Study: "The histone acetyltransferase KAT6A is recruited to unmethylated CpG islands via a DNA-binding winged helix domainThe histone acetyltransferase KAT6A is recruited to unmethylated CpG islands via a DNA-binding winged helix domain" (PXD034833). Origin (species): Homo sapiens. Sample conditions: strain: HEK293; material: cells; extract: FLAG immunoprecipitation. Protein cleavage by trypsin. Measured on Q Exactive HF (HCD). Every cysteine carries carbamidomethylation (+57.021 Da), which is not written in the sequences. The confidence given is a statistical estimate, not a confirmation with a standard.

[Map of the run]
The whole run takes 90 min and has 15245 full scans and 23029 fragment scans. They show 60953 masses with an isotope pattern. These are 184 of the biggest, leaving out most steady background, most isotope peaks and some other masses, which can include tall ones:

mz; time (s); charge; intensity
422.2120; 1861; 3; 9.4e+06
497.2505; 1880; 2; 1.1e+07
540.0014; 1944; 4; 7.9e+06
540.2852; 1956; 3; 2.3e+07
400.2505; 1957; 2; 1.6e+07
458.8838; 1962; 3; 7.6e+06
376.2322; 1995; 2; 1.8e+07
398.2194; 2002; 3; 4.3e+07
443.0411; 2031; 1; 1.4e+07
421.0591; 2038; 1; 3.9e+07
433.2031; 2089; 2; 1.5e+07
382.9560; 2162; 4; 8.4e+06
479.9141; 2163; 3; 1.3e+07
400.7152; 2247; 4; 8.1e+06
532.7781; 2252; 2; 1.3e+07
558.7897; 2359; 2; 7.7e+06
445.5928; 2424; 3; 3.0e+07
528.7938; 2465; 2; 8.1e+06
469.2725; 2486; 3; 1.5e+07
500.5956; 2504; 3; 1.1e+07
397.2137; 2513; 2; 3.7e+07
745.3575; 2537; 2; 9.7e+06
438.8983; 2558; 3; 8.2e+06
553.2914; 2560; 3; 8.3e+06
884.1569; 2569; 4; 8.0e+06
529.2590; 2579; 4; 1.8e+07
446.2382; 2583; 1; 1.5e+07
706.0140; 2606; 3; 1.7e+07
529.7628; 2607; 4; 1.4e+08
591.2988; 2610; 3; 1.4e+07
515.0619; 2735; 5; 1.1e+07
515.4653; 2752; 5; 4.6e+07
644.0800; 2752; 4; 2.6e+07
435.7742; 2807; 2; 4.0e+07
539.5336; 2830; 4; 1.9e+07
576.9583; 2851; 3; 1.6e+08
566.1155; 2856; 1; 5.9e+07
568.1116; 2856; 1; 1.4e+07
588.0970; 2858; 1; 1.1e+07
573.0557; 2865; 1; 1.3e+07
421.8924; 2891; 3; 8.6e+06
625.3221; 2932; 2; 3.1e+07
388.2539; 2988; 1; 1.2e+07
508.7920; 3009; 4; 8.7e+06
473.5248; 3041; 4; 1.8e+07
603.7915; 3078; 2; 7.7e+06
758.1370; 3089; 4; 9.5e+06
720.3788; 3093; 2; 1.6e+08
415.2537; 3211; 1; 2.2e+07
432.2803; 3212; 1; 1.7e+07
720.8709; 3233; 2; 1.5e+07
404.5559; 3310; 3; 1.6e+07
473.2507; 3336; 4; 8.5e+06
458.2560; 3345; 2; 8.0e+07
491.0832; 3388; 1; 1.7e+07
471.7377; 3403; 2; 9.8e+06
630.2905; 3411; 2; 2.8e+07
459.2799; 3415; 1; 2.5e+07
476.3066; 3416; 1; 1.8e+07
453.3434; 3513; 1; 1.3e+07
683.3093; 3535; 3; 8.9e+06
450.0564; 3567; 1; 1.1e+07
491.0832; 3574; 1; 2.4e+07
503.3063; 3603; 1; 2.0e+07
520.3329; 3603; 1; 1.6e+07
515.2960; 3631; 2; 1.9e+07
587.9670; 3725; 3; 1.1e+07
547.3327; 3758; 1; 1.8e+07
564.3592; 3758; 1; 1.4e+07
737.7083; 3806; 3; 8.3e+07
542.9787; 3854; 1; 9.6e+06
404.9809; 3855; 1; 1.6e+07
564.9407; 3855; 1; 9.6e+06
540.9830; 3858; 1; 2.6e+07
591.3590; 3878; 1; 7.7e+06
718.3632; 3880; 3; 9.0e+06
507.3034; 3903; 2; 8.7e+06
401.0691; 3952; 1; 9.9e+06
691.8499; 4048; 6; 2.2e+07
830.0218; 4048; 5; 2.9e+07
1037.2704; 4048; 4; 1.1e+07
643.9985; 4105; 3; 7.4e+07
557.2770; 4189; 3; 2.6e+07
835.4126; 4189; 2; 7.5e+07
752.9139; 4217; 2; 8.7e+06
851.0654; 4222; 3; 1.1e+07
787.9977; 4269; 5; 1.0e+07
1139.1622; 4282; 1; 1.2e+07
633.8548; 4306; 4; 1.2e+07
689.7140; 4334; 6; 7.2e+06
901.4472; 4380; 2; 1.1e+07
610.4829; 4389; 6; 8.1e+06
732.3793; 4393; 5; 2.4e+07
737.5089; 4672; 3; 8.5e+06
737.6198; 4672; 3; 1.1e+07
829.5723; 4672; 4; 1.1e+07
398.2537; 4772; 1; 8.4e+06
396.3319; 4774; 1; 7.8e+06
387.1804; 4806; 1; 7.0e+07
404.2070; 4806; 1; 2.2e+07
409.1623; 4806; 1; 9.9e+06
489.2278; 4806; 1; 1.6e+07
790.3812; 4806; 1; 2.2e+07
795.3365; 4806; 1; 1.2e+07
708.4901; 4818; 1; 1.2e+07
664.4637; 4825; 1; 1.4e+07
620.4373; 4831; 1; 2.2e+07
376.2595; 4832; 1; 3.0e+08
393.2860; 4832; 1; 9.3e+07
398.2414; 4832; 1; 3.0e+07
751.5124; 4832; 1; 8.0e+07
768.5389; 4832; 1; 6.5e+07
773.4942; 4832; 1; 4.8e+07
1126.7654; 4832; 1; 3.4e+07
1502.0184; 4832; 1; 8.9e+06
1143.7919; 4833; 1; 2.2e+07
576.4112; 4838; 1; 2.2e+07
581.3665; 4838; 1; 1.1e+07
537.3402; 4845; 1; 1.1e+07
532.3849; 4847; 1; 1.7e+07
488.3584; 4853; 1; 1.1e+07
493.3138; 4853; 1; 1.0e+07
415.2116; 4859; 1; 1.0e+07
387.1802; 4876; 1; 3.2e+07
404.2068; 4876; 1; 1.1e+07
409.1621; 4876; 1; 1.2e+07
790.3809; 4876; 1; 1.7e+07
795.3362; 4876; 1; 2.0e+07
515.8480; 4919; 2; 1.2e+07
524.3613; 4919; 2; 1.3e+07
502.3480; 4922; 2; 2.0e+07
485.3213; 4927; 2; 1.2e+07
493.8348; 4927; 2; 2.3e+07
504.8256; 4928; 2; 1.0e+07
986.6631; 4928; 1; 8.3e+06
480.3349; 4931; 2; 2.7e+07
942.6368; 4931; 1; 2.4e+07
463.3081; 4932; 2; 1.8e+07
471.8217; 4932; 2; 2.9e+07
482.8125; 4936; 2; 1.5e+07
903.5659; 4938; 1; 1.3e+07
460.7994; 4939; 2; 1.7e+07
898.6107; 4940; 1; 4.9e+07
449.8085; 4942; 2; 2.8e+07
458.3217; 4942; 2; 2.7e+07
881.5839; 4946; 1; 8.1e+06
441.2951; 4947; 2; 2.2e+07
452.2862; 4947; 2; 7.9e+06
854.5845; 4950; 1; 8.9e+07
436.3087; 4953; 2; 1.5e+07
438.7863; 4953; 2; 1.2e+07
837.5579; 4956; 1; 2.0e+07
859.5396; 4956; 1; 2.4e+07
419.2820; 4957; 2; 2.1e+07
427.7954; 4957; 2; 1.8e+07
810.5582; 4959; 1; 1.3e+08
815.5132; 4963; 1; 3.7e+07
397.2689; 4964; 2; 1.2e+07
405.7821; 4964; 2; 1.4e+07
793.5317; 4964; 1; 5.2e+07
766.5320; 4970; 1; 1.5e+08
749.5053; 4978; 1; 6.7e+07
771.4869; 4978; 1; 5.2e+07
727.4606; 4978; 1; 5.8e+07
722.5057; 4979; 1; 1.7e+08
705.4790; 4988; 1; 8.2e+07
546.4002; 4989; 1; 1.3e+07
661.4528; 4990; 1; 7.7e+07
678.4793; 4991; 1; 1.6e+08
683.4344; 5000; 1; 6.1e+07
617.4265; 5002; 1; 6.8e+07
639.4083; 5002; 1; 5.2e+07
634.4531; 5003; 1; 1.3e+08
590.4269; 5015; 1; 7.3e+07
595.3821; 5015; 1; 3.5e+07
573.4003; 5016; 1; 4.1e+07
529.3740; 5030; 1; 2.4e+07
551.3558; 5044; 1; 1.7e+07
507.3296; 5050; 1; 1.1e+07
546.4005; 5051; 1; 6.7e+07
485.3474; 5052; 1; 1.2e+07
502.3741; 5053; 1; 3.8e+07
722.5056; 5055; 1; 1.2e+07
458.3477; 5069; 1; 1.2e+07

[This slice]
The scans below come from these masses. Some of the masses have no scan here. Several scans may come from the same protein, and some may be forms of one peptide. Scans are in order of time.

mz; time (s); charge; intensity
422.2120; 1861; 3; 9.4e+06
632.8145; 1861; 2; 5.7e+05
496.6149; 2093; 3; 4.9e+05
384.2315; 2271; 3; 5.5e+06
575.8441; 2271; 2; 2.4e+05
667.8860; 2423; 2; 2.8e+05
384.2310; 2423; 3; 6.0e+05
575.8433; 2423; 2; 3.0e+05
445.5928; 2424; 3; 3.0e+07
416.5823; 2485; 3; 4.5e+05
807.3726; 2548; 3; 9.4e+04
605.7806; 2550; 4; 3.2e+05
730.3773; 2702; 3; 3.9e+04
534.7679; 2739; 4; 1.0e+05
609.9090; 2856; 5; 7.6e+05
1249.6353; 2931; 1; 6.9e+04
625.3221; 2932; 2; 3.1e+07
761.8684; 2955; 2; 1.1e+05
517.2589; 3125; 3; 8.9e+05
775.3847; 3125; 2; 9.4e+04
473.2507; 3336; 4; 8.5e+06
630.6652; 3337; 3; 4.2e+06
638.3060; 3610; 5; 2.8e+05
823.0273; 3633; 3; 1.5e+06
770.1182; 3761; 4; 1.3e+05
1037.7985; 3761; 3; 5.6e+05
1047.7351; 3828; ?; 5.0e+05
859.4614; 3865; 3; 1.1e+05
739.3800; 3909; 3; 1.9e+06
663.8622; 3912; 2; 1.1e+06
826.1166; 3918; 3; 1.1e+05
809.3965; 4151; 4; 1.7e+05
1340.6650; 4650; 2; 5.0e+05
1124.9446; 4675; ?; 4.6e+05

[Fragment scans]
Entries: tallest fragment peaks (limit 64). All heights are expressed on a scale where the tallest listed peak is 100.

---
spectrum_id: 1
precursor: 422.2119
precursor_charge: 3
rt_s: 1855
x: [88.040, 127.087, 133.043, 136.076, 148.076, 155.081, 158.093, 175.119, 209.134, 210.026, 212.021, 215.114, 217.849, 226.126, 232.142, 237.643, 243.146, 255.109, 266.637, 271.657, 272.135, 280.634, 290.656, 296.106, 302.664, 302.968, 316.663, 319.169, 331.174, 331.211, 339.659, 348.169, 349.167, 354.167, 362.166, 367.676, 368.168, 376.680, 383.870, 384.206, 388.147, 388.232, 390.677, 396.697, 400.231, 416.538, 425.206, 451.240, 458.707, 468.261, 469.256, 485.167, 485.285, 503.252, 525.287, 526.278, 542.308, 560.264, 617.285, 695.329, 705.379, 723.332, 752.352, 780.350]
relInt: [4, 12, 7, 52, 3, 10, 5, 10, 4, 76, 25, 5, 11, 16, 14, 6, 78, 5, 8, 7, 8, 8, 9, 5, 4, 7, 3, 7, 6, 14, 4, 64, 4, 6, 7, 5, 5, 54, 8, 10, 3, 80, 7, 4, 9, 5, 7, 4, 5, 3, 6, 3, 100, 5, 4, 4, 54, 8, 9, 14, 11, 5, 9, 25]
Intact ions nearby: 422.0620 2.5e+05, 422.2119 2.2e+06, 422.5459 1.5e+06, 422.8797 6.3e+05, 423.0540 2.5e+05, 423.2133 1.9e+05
Top candidate: DRKCYGPGVGR, probability 99%
From: CD5 antigen-like (CD5L, O43866)
Annotated peaks: 175.119 = y1, 232.142 = y2, 331.211 = y3, 388.232 = y4, 485.285 = y5, 243.146 = y5++, 542.308 = y6, 271.657 = y6++, 705.379 = y7, 383.870 = y10+++, 272.135 = b2, 400.231 = b3, 560.264 = b4, 280.634 = b4++, 723.332 = b5, 362.166 = b5++, 780.350 = b6, 390.677 = b6++, 158.093 = y1-NH3, 215.114 = y2-NH3, 468.261 = y5-NH3, 525.287 = y6-NH3, 255.109 = b2-NH3, 458.707 = b8-H2O++, 88.040 = a1, 695.329 = a5, 752.352 = a6, 416.538 = precursor-NH3+++, 127.087 = GP-CO internal, 155.081 = GP internal, 133.043 = Imm-C(cam), 136.076 = Imm-Y, 384.206 = y10+++ isotope

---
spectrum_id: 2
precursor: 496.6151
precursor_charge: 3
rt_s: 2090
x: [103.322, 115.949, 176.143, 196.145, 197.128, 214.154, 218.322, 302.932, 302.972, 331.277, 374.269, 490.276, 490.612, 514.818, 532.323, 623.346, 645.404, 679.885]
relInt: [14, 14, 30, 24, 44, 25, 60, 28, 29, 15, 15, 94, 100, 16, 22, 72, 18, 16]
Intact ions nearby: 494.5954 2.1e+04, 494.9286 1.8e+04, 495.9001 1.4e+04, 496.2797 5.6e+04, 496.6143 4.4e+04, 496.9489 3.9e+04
Top candidate: QLGCGRAVLTQKR as its M+1 isotope, probability 90%
From: CD5 antigen-like (CD5L, O43866)
Annotated peaks: 532.323 = y4, 645.404 = y5, 514.818 = y9++, 623.346 = y11++, 679.885 = y12++, 214.154 = a2, 490.276 = precursor-H2O+++, 490.612 = precursor-NH3+++

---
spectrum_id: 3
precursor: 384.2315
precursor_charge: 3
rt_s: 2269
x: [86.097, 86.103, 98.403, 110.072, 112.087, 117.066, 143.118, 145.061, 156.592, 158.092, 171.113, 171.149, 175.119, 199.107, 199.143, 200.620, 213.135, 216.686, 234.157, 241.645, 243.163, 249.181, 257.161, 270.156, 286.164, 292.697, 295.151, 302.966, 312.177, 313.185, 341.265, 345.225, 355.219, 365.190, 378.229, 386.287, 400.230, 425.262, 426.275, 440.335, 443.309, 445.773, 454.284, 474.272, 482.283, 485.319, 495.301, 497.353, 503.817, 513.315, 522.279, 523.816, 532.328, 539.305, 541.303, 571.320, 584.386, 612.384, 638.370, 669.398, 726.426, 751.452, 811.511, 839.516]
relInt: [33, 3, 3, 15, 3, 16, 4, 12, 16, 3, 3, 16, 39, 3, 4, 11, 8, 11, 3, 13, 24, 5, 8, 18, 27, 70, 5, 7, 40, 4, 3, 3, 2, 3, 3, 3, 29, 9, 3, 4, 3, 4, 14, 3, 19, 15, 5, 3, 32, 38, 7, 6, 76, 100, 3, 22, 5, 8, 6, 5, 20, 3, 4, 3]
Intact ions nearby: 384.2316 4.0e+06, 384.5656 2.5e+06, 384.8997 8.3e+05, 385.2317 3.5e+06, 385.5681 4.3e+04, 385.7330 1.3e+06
Top candidate: SGVRLVGGLHR, probability 99%
From: CD5 antigen-like (CD5L, O43866)
Annotated peaks: 175.119 = y1, 312.177 = y2, 156.592 = y2++, 425.262 = y3, 213.135 = y3++, 482.283 = y4, 241.645 = y4++, 539.305 = y5, 270.156 = y5++, 638.370 = y6, 751.452 = y7, 454.284 = y8++, 503.817 = y9++, 532.328 = y10++, 355.219 = y10+++, 145.061 = b2, 400.230 = b4, 200.620 = b4++, 513.315 = b5, 257.161 = b5++, 612.384 = b6, 669.398 = b7, 726.426 = b8, 839.516 = b9, 158.092 = y1-NH3, 295.151 = y2-NH3, 522.279 = y5-NH3, 445.773 = y8-NH3++, 523.816 = y10-NH3++, 495.301 = b5-H2O, 117.066 = a2, 485.319 = a5, 584.386 = a6, 811.511 = a9, 378.229 = precursor-H2O+++, 143.118 = GL-CO internal, 171.113 = GL internal, 86.097 = Imm-L/I, 110.072 = Imm-H, 112.087 = Imm-R-NH3

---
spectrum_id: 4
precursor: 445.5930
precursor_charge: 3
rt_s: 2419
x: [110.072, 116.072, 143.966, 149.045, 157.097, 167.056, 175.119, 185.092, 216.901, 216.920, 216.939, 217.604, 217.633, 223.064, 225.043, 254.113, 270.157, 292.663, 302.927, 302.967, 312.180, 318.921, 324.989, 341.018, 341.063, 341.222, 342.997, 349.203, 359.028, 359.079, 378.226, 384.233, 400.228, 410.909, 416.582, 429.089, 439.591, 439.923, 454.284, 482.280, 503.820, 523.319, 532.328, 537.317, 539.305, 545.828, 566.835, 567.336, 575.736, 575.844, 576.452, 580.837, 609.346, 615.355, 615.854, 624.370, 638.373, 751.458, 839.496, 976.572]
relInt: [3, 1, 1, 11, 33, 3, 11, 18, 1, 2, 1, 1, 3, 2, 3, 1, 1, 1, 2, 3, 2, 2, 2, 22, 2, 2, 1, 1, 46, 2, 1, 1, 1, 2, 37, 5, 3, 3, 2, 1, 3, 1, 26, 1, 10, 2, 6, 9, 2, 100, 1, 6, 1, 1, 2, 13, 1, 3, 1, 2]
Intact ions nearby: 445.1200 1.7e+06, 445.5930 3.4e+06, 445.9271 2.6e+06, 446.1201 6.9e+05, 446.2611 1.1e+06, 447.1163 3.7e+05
Against scan 3, this peptide measures about 184.08 Da heavier. Shared peaks include scan 3's y4, y5, y5++, y6, y7, y8++, y9++ and y10++. Shifted by that mass, divided by the ion's charge: that scan's b4++ to 292.663 (b6++ here), b5++ to 349.203 (b7++ here), y10+++ to 416.582 (y12+++ here).
Top candidate: SPSGVRLVGGLHR, probability 99%
From: CD5 antigen-like (CD5L, O43866)
Annotated peaks: 175.119 = y1, 312.180 = y2, 482.280 = y4, 539.305 = y5, 270.157 = y5++, 638.373 = y6, 751.458 = y7, 454.284 = y8++, 503.820 = y9++, 532.328 = y10++, 575.844 = y11++, 384.233 = y11+++, 624.370 = y12++, 416.582 = y12+++, 185.092 = b2, 292.663 = b6++, 349.203 = b7++, 580.837 = b12++, 566.835 = y11-H2O++, 567.336 = y11-NH3++, 615.854 = y12-NH3++, 254.113 = b3-H2O, 157.097 = a2, 439.591 = precursor-H2O+++, 439.923 = precursor-NH3+++, 400.228 = SGVR internal, 110.072 = Imm-H

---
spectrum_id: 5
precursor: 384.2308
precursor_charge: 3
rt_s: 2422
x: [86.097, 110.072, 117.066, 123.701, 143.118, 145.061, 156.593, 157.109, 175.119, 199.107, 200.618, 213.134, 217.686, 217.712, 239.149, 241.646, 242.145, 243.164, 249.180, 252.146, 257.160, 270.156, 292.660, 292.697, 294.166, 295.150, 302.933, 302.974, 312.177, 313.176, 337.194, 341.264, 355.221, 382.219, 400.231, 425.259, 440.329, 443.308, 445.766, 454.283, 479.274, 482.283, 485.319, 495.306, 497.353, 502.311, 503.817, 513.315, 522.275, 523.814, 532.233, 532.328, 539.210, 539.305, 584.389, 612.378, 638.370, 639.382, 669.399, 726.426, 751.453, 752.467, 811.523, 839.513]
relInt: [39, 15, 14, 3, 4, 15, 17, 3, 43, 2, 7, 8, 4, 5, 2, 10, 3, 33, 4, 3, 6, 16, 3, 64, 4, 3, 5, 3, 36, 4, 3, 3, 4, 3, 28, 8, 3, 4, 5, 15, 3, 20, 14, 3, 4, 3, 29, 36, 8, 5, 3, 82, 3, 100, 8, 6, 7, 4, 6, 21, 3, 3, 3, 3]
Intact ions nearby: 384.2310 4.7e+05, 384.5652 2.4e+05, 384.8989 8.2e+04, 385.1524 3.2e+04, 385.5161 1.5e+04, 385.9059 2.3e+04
The same precursor as scan 3, but 3 min later. Shared peaks include scan 3's y5, y5++, y6, y7, y8++, y9++, y10++ and y10+++.
Top candidate: SGVRLVGGLHR, probability 99%
From: CD5 antigen-like (CD5L, O43866)
Annotated peaks: 175.119 = y1, 312.177 = y2, 156.593 = y2++, 425.259 = y3, 213.134 = y3++, 482.283 = y4, 241.646 = y4++, 539.305 = y5, 270.156 = y5++, 638.370 = y6, 751.453 = y7, 454.283 = y8++, 503.817 = y9++, 532.328 = y10++, 355.221 = y10+++, 145.061 = b2, 400.231 = b4, 200.618 = b4++, 513.315 = b5, 257.160 = b5++, 612.378 = b6, 669.399 = b7, 726.426 = b8, 839.513 = b9, 157.109 = y1-H2O, 294.166 = y2-H2O, 295.150 = y2-NH3, 522.275 = y5-NH3, 445.766 = y8-NH3++, 523.814 = y10-NH3++, 382.219 = b4-H2O, 495.306 = b5-H2O, 117.066 = a2, 485.319 = a5, 584.389 = a6, 86.097 = Imm-L/I, 110.072 = Imm-H

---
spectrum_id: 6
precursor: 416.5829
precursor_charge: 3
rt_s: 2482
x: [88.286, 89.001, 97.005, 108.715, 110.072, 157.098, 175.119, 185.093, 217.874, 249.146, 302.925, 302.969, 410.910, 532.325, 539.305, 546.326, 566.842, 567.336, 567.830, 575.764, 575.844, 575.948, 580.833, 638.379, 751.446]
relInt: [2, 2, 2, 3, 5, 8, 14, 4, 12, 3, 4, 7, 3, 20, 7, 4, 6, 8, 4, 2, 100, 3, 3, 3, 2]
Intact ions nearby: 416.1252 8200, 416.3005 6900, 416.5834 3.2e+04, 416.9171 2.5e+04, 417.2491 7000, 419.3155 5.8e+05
Compared with scan 4, the neutral mass is about 87.03 Da lighter. Shared peaks include that scan's y1, y5, y6, y7, y10++ and y11++. Shifted by that mass, divided by the ion's charge: that scan's b6++ to 249.146 (b5++ here).
Top candidate: PSGVRLVGGLHR, probability 99%
From: CD5 antigen-like (CD5L, O43866)
Annotated peaks: 175.119 = y1, 539.305 = y5, 638.379 = y6, 751.446 = y7, 532.325 = y10++, 575.844 = y11++, 185.093 = b2, 249.146 = b5++, 566.842 = y11-H2O++, 567.336 = y11-NH3++, 157.098 = a2, 410.910 = precursor-NH3+++, 110.072 = Imm-H

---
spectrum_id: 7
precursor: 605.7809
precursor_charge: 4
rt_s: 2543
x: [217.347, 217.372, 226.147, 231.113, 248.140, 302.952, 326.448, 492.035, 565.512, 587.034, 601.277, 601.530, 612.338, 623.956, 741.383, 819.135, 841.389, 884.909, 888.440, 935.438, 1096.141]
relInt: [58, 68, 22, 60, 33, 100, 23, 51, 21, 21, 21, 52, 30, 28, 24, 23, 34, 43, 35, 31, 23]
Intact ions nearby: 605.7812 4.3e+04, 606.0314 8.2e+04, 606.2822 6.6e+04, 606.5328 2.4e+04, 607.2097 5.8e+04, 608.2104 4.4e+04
Top candidate: QFTSSTSYNRGDSTFESKSYK, probability 90%
From: Fibrinogen alpha chain (FGA, P02671)
Annotated peaks: 612.338 = y5, 741.383 = y6, 888.440 = y7, 841.389 = y14++, 884.909 = y15++, 935.438 = y16++, 623.956 = y16+++, 248.140 = a2, 601.277 = precursor-H2O++++, 601.530 = precursor-NH3++++

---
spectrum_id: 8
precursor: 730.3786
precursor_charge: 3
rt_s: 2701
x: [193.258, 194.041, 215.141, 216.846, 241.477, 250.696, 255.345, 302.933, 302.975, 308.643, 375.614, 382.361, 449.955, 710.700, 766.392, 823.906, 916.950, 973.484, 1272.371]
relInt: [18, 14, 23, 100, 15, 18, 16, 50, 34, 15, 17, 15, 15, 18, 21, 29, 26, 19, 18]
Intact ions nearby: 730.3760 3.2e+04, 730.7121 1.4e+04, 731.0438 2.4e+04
Top candidate: EILSVDCSTNNPSQAKLRR as its M+1 isotope, probability 60%; alternatively another sequence or form, probability 40%
From: Clusterin (CLU, P10909), if the peptide is right
Annotated peaks: 766.392 = y13++, 823.906 = y14++, 916.950 = y16++, 973.484 = y17++, 215.141 = a2

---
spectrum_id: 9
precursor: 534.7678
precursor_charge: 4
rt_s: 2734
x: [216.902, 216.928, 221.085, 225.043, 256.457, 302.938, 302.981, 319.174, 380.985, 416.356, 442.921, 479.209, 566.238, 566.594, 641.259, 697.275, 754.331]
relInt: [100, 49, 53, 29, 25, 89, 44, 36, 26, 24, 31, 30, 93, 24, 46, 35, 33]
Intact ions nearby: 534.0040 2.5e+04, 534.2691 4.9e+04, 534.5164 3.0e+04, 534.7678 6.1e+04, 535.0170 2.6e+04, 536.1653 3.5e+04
Top candidate: HAYGRKPIWLSQMSCSGR as its M+2 isotope, probability 60%; alternatively another sequence or form, probability 40%
From: CD5 antigen-like (CD5L, O43866), if the peptide is right
Annotated peaks: 319.174 = y3, 479.209 = y4, 566.238 = y5, 697.275 = y6

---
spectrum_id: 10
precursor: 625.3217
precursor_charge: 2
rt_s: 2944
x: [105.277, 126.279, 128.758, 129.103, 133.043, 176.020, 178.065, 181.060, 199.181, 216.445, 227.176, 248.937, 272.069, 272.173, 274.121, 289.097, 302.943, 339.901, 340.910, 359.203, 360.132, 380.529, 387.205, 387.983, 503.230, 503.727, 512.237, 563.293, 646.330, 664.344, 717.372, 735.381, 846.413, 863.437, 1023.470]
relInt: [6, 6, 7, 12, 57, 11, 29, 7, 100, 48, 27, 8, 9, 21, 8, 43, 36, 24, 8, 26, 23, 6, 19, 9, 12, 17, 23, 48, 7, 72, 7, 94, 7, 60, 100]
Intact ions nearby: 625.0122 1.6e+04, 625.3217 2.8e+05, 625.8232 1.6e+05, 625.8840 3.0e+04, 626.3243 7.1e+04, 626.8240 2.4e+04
Top candidate: LICQATGFSPR, probability 99%
From: Immunoglobulin heavy constant mu (IGHM, P01871) (or a close relative)
Annotated peaks: 272.173 = y2, 359.203 = y3, 563.293 = y5, 664.344 = y6, 735.381 = y7, 863.437 = y8, 1023.470 = y9, 512.237 = y9++, 227.176 = b2, 387.205 = b3, 646.330 = y6-H2O, 717.372 = y7-H2O, 846.413 = y8-NH3, 503.230 = y9-H2O++, 503.727 = y9-NH3++, 199.181 = a2, 274.121 = IC internal, 289.097 = CQ internal, 360.132 = CQA internal, 133.043 = Imm-C(cam)

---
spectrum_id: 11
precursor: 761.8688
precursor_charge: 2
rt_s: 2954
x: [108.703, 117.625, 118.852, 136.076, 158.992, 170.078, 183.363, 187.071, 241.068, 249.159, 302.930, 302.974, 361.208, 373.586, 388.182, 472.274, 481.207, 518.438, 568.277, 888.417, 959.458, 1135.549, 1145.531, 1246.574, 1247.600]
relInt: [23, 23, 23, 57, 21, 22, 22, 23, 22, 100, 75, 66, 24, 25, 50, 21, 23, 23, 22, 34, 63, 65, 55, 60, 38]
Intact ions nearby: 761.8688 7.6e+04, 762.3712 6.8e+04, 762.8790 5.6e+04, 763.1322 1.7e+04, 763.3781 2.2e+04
Top candidate: YLTWASRQEPSQG, probability 90%
From: Immunoglobulin heavy constant alpha 1 (IGHA1, P01876) (or a close relative)
Annotated peaks: 388.182 = y4, 888.417 = y8, 959.458 = y9, 1145.531 = y10, 1246.574 = y11, 1135.549 = b9, 568.277 = b9++, 187.071 = y2-NH3, 249.159 = a2, 136.076 = Imm-Y

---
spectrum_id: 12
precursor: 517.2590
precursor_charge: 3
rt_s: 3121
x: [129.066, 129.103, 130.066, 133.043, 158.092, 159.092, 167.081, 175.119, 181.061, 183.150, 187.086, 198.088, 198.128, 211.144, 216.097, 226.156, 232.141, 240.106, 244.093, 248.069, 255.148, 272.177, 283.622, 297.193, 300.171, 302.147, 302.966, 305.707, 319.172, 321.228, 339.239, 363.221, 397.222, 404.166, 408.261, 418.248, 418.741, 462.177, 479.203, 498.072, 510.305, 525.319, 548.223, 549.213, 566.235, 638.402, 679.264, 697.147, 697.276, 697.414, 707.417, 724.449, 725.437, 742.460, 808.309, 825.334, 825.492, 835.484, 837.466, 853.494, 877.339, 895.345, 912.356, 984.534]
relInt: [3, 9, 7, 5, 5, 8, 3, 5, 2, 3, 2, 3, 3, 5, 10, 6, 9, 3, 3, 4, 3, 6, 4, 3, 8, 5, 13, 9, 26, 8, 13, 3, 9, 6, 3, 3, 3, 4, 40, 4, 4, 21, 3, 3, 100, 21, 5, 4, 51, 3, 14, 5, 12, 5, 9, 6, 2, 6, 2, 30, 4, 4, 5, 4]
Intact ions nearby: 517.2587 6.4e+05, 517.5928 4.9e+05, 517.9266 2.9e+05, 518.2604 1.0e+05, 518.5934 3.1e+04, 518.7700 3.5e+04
Top candidate: KPIWLSQMSCSGR, probability 99%
From: CD5 antigen-like (CD5L, O43866)
Annotated peaks: 175.119 = y1, 232.141 = y2, 319.172 = y3, 479.203 = y4, 240.106 = y4++, 566.235 = y5, 283.622 = y5++, 697.276 = y6, 825.334 = y7, 226.156 = b2, 339.239 = b3, 525.319 = b4, 638.402 = b5, 725.437 = b6, 363.221 = b6++, 853.494 = b7, 984.534 = b8, 158.092 = y1-NH3, 302.147 = y3-NH3, 462.177 = y4-NH3, 548.223 = y5-H2O, 549.213 = y5-NH3, 679.264 = y6-H2O, 808.309 = y7-NH3, 404.166 = y7-H2O++, 895.345 = y8-NH3, 321.228 = b3-H2O, 707.417 = b6-H2O, 835.484 = b7-H2O, 418.248 = b7-H2O++, 418.741 = b7-NH3++, 183.150 = PI-CO internal, 198.088 = SQ-H2O internal, 211.144 = PI internal, 216.097 = SQ internal, 248.069 = SC internal, 272.177 = IW-CO internal, 300.171 = IW internal, 397.222 = PIW internal, 510.305 = PIWL internal, 133.043 = Imm-C(cam), 159.092 = Imm-W

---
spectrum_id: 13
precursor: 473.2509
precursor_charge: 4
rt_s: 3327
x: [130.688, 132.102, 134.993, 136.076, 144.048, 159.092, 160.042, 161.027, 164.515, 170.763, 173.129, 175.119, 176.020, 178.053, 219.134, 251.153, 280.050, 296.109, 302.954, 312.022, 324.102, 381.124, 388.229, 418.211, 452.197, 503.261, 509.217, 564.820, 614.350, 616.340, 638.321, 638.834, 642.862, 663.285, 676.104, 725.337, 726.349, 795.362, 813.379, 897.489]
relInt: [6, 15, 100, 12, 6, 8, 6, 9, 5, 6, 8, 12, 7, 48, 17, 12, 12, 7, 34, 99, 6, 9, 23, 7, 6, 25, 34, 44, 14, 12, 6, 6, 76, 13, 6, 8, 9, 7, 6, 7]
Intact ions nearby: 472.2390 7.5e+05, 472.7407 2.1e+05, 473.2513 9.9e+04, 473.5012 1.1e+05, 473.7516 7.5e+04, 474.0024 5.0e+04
Top candidate: KCYGPGVGRIWLDNVR, probability 99%
From: CD5 antigen-like (CD5L, O43866)
Annotated peaks: 175.119 = y1, 388.229 = y3, 503.261 = y4, 616.340 = y5, 564.820 = y9++, 614.350 = y10++, 642.862 = y11++, 452.197 = b3, 509.217 = b4, 663.285 = b6, 897.489 = y7-H2O, 381.124 = CYG internal, 136.076 = Imm-Y, 159.092 = Imm-W

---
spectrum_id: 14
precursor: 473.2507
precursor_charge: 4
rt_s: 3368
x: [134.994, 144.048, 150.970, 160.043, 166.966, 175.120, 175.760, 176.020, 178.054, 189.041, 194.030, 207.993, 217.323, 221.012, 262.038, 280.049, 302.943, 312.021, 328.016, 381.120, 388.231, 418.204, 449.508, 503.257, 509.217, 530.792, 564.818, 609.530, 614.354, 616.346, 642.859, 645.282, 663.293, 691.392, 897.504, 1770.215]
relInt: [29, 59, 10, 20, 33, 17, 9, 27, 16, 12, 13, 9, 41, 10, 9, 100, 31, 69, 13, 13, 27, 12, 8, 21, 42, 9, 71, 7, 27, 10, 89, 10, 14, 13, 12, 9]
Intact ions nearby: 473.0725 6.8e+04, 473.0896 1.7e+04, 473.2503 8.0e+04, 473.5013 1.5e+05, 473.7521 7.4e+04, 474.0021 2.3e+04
The same precursor as scan 13. Shared peaks include that scan's b6, y1, y3, y4, y5, y9++, y10++ and y11++.
Top candidate: KCYGPGVGRIWLDNVR, probability 99%
From: CD5 antigen-like (CD5L, O43866)
Annotated peaks: 175.120 = y1, 388.231 = y3, 503.257 = y4, 616.346 = y5, 564.818 = y9++, 614.354 = y10++, 642.859 = y11++, 691.392 = y12++, 509.217 = b4, 663.293 = b6, 897.504 = y7-H2O, 645.282 = b6-H2O, 381.120 = CYG internal

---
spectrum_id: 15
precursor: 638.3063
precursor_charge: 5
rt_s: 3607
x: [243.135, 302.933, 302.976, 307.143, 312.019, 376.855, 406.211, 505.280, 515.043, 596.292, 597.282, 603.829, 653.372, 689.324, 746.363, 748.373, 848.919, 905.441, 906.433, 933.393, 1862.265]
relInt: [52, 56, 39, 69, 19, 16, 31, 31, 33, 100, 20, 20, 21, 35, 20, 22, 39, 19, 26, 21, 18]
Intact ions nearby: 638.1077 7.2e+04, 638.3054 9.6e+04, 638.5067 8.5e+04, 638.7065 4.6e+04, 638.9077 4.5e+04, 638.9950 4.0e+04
Top candidate: LEVLHKGVWGSVCDDNWGEKEDQVVCK as its M+1 isotope, probability 90%
From: CD5 antigen-like (CD5L, O43866)
Annotated peaks: 307.143 = y2, 406.211 = y3, 505.280 = y4, 748.373 = y6, 596.292 = y10++, 689.324 = y11++, 746.363 = y12++, 243.135 = b2, 603.829 = b11++, 653.372 = b12++, 905.441 = b16++

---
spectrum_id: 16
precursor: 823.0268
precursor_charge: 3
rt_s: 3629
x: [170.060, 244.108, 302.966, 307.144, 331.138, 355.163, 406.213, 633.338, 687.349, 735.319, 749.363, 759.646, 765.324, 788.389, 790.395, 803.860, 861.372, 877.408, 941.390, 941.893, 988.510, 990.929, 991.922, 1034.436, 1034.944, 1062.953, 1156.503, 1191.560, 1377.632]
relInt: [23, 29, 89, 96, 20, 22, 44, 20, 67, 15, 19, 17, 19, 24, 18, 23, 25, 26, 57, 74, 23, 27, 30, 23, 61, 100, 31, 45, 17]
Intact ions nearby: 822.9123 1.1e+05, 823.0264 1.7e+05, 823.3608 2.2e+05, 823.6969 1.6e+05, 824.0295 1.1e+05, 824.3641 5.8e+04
Top candidate: GVWGSVCDDNWGEKEDQVVCK, probability 99%
From: CD5 antigen-like (CD5L, O43866)
Annotated peaks: 307.144 = y2, 406.213 = y3, 633.338 = y5, 877.408 = y7, 1191.560 = y10, 1377.632 = y11, 803.860 = y13++, 941.390 = y15++, 990.929 = y16++, 1034.436 = y17++, 1062.953 = y18++, 244.108 = WG internal, 331.138 = WGS internal, 941.893 = y15++ isotope

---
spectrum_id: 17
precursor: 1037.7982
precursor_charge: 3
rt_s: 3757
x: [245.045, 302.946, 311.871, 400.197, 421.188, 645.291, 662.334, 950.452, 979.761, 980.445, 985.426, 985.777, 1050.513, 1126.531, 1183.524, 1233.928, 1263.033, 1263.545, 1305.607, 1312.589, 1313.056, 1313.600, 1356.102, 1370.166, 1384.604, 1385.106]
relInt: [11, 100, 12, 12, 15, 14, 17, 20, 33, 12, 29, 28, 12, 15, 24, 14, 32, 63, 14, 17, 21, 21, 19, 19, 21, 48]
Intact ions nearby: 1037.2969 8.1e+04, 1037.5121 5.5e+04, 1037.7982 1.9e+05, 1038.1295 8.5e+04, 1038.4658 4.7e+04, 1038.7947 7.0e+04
Top candidate: GVWGSVCDDNWGEKEDQVVCKQLGCGK as its M+1 isotope, probability 85%; alternatively another sequence or form, probability 15%
From: CD5 antigen-like (CD5L, O43866)
Annotated peaks: 421.188 = y4, 662.334 = y6, 950.452 = y8, 1263.033 = y21++, 1312.589 = y22++, 1356.102 = y23++, 1384.604 = y24++, 400.197 = b4, 645.291 = y6-NH3, 1263.545 = y21++ isotope, 1385.106 = y24++ isotope

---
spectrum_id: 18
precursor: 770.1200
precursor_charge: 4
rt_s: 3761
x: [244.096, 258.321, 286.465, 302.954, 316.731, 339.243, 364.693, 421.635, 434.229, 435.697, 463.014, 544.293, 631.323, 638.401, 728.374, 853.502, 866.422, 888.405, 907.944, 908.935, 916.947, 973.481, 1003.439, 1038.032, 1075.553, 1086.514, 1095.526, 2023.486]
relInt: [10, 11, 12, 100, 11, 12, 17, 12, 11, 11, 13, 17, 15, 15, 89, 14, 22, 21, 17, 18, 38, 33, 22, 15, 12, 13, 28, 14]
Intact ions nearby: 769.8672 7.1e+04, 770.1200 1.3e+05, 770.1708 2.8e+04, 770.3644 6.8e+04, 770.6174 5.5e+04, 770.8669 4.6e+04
Top candidate: KPIWLSQMSCSGREATLQDCPSGPWGK as its M+1 isotope, probability 90%
From: CD5 antigen-like (CD5L, O43866)
Annotated peaks: 544.293 = y5, 631.323 = y6, 728.374 = y7, 364.693 = y7++, 888.405 = y8, 1003.439 = y9, 339.243 = b3, 638.401 = b5, 853.502 = b7, 866.422 = b15++, 916.947 = b16++, 973.481 = b17++, 435.697 = y8-H2O++, 907.944 = b16-H2O++, 1086.514 = b19-NH3++, 244.096 = QD internal

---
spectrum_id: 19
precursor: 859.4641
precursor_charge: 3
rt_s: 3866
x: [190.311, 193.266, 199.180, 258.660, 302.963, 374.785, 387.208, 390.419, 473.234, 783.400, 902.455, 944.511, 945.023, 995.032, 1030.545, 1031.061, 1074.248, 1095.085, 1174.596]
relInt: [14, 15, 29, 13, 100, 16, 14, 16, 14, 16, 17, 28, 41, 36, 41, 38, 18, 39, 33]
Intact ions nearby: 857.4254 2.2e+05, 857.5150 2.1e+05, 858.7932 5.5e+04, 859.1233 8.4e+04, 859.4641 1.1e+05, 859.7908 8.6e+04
Top candidate: LICQATGFSPRQIQVSWLREGK as its M+2 isotope, probability 60%; alternatively another sequence or form, probability 40%
From: Immunoglobulin heavy constant mu (IGHM, P01871), if the peptide is right
Annotated peaks: 944.511 = y16++, 995.032 = y17++, 1030.545 = y18++, 1174.596 = y20++, 783.400 = y20+++, 387.208 = b3, 199.180 = a2

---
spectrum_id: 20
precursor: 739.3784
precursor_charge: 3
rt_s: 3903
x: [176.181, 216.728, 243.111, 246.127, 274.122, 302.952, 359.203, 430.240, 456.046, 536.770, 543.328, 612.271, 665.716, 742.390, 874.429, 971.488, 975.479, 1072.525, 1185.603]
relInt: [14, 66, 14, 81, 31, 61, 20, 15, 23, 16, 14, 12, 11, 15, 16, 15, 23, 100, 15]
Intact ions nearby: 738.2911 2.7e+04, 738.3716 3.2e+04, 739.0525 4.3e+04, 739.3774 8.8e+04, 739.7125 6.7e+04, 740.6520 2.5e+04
Top candidate: not identified

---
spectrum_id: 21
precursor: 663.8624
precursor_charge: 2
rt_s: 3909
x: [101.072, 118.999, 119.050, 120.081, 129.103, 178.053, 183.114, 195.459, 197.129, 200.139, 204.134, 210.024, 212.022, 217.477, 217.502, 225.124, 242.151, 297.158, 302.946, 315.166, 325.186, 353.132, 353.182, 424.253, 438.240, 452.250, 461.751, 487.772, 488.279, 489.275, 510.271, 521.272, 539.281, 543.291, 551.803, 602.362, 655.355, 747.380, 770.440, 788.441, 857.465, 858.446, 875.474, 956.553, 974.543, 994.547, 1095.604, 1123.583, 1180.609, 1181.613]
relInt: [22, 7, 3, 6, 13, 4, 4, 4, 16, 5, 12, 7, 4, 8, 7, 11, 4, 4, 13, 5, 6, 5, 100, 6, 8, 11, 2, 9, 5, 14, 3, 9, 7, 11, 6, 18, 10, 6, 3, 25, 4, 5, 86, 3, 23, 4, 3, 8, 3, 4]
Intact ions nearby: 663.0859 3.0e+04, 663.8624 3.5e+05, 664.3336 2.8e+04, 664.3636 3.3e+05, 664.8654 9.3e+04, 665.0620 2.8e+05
Top candidate: [Gln->pyro-Glu]-QIQVSWLREGK, probability 99%
From: Immunoglobulin heavy constant mu (IGHM, P01871)
Annotated peaks: 204.134 = y2, 489.275 = y4, 602.362 = y5, 788.441 = y6, 875.474 = y7, 438.240 = y7++, 974.543 = y8, 487.772 = y8++, 551.803 = y9++, 225.124 = b2, 353.182 = b3, 452.250 = b4, 539.281 = b5, 994.547 = b8, 1123.583 = b9, 1180.609 = b10, 129.103 = y1-H2O, 315.166 = y3-H2O, 857.465 = y7-H2O, 858.446 = y7-NH3, 543.291 = y9-NH3++, 521.272 = b5-H2O, 197.129 = a2, 325.186 = a3, 424.253 = a4, 242.151 = IQ internal, 101.072 = Imm-Q, 1181.613 = b10 isotope

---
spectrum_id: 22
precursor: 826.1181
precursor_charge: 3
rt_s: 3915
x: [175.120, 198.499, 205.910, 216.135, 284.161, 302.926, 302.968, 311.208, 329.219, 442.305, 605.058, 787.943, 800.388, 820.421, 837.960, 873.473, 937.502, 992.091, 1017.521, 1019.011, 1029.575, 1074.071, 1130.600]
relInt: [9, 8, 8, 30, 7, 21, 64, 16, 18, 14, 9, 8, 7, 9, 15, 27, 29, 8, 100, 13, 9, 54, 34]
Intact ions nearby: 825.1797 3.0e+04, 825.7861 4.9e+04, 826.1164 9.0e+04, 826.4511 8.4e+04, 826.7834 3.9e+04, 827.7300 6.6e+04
Top candidate: SKLICQATGFSPRQIQVSWLR as its M+1 isotope, probability 90%
From: Immunoglobulin heavy constant mu (IGHM, P01871)
Annotated peaks: 175.120 = y1, 1029.575 = y8, 837.960 = y14++, 873.473 = y15++, 937.502 = y16++, 1017.521 = y17++, 1074.071 = y18++, 1130.600 = y19++, 216.135 = b2, 329.219 = b3, 442.305 = b4, 311.208 = b3-H2O

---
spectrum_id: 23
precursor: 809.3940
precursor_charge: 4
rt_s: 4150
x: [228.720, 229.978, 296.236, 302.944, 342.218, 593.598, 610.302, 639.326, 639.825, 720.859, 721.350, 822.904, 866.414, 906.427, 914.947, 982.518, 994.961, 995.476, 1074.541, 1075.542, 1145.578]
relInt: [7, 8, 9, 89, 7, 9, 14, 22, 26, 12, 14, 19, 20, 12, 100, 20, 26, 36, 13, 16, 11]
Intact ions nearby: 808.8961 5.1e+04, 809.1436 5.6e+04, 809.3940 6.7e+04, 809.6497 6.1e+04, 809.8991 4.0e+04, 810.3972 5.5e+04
Top candidate: LLQEGQALEYVCPSGFYPYPVQTRTCR as its M+2 isotope, probability 85%; alternatively another sequence or form, probability 15%
From: Complement factor B (CFB, P00751)
Annotated peaks: 639.326 = y10++, 720.859 = y11++, 822.904 = y13++, 866.414 = y14++, 914.947 = y15++, 610.302 = y15+++, 994.961 = y16++, 982.518 = b9, 1145.578 = b10, 906.427 = y15-NH3++, 639.825 = y10++ isotope

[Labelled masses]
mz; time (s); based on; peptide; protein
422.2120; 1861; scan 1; DRKCYGPGVGR; CD5L
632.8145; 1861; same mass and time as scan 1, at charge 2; DRKCYGPGVGR; CD5L
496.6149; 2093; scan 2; QLGCGRAVLTQKR as its M+1 isotope; CD5L
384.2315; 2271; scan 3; SGVRLVGGLHR; CD5L
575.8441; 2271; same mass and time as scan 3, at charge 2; SGVRLVGGLHR; CD5L
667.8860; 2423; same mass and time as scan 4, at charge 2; SPSGVRLVGGLHR; CD5L
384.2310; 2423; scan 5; SGVRLVGGLHR; CD5L
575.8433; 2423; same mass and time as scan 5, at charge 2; SGVRLVGGLHR; CD5L
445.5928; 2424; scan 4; SPSGVRLVGGLHR; CD5L
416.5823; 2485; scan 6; PSGVRLVGGLHR; CD5L
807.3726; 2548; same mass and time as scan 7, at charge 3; QFTSSTSYNRGDSTFESKSYK; FGA
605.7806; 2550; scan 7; QFTSSTSYNRGDSTFESKSYK; FGA
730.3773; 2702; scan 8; EILSVDCSTNNPSQAKLRR as its M+1 isotope (uncertain); CLU, if the peptide is right
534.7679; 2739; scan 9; HAYGRKPIWLSQMSCSGR as its M+2 isotope (uncertain); CD5L, if the peptide is right
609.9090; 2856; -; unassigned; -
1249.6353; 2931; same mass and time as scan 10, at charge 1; LICQATGFSPR; IGHM (or a close relative)
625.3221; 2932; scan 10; LICQATGFSPR; IGHM (or a close relative)
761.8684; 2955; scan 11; YLTWASRQEPSQG; IGHA1 (or a close relative)
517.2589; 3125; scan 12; KPIWLSQMSCSGR; CD5L
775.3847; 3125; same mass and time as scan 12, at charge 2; KPIWLSQMSCSGR; CD5L
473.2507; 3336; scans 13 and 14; KCYGPGVGRIWLDNVR; CD5L
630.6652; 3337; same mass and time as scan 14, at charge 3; KCYGPGVGRIWLDNVR; CD5L
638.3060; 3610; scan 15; LEVLHKGVWGSVCDDNWGEKEDQVVCK as its M+1 isotope; CD5L
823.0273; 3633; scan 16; GVWGSVCDDNWGEKEDQVVCK; CD5L
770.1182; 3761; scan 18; KPIWLSQMSCSGREATLQDCPSGPWGK as its M+1 isotope; CD5L
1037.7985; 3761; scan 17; GVWGSVCDDNWGEKEDQVVCKQLGCGK as its M+1 isotope; CD5L
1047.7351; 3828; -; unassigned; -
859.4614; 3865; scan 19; LICQATGFSPRQIQVSWLREGK as its M+2 isotope (uncertain); IGHM, if the peptide is right
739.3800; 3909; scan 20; unassigned; -
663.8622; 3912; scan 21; [Gln->pyro-Glu]-QIQVSWLREGK; IGHM
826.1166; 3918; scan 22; SKLICQATGFSPRQIQVSWLR as its M+1 isotope; IGHM
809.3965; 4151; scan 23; LLQEGQALEYVCPSGFYPYPVQTRTCR as its M+2 isotope; CFB
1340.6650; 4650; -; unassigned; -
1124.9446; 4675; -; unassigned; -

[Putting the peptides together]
- Scans 1, 2, 3, 4, 5, 6, 12, 13, 14, 15, 16, 17 and 18: 11 peptides of CD5 antigen-like (CD5L, O43866). These scans cover residues 20-32, 178-190, 199-225, 257-289 and 297-314 of its 347 residues. Scan 9 may belong here too.
- Scans 10, 21 and 22: 3 peptides of Immunoglobulin heavy constant mu (IGHM, P01871). These scans cover residues 130-153 of its 474 residues. 1 of the peptides could also come from a close relative. Scan 19 may belong here too.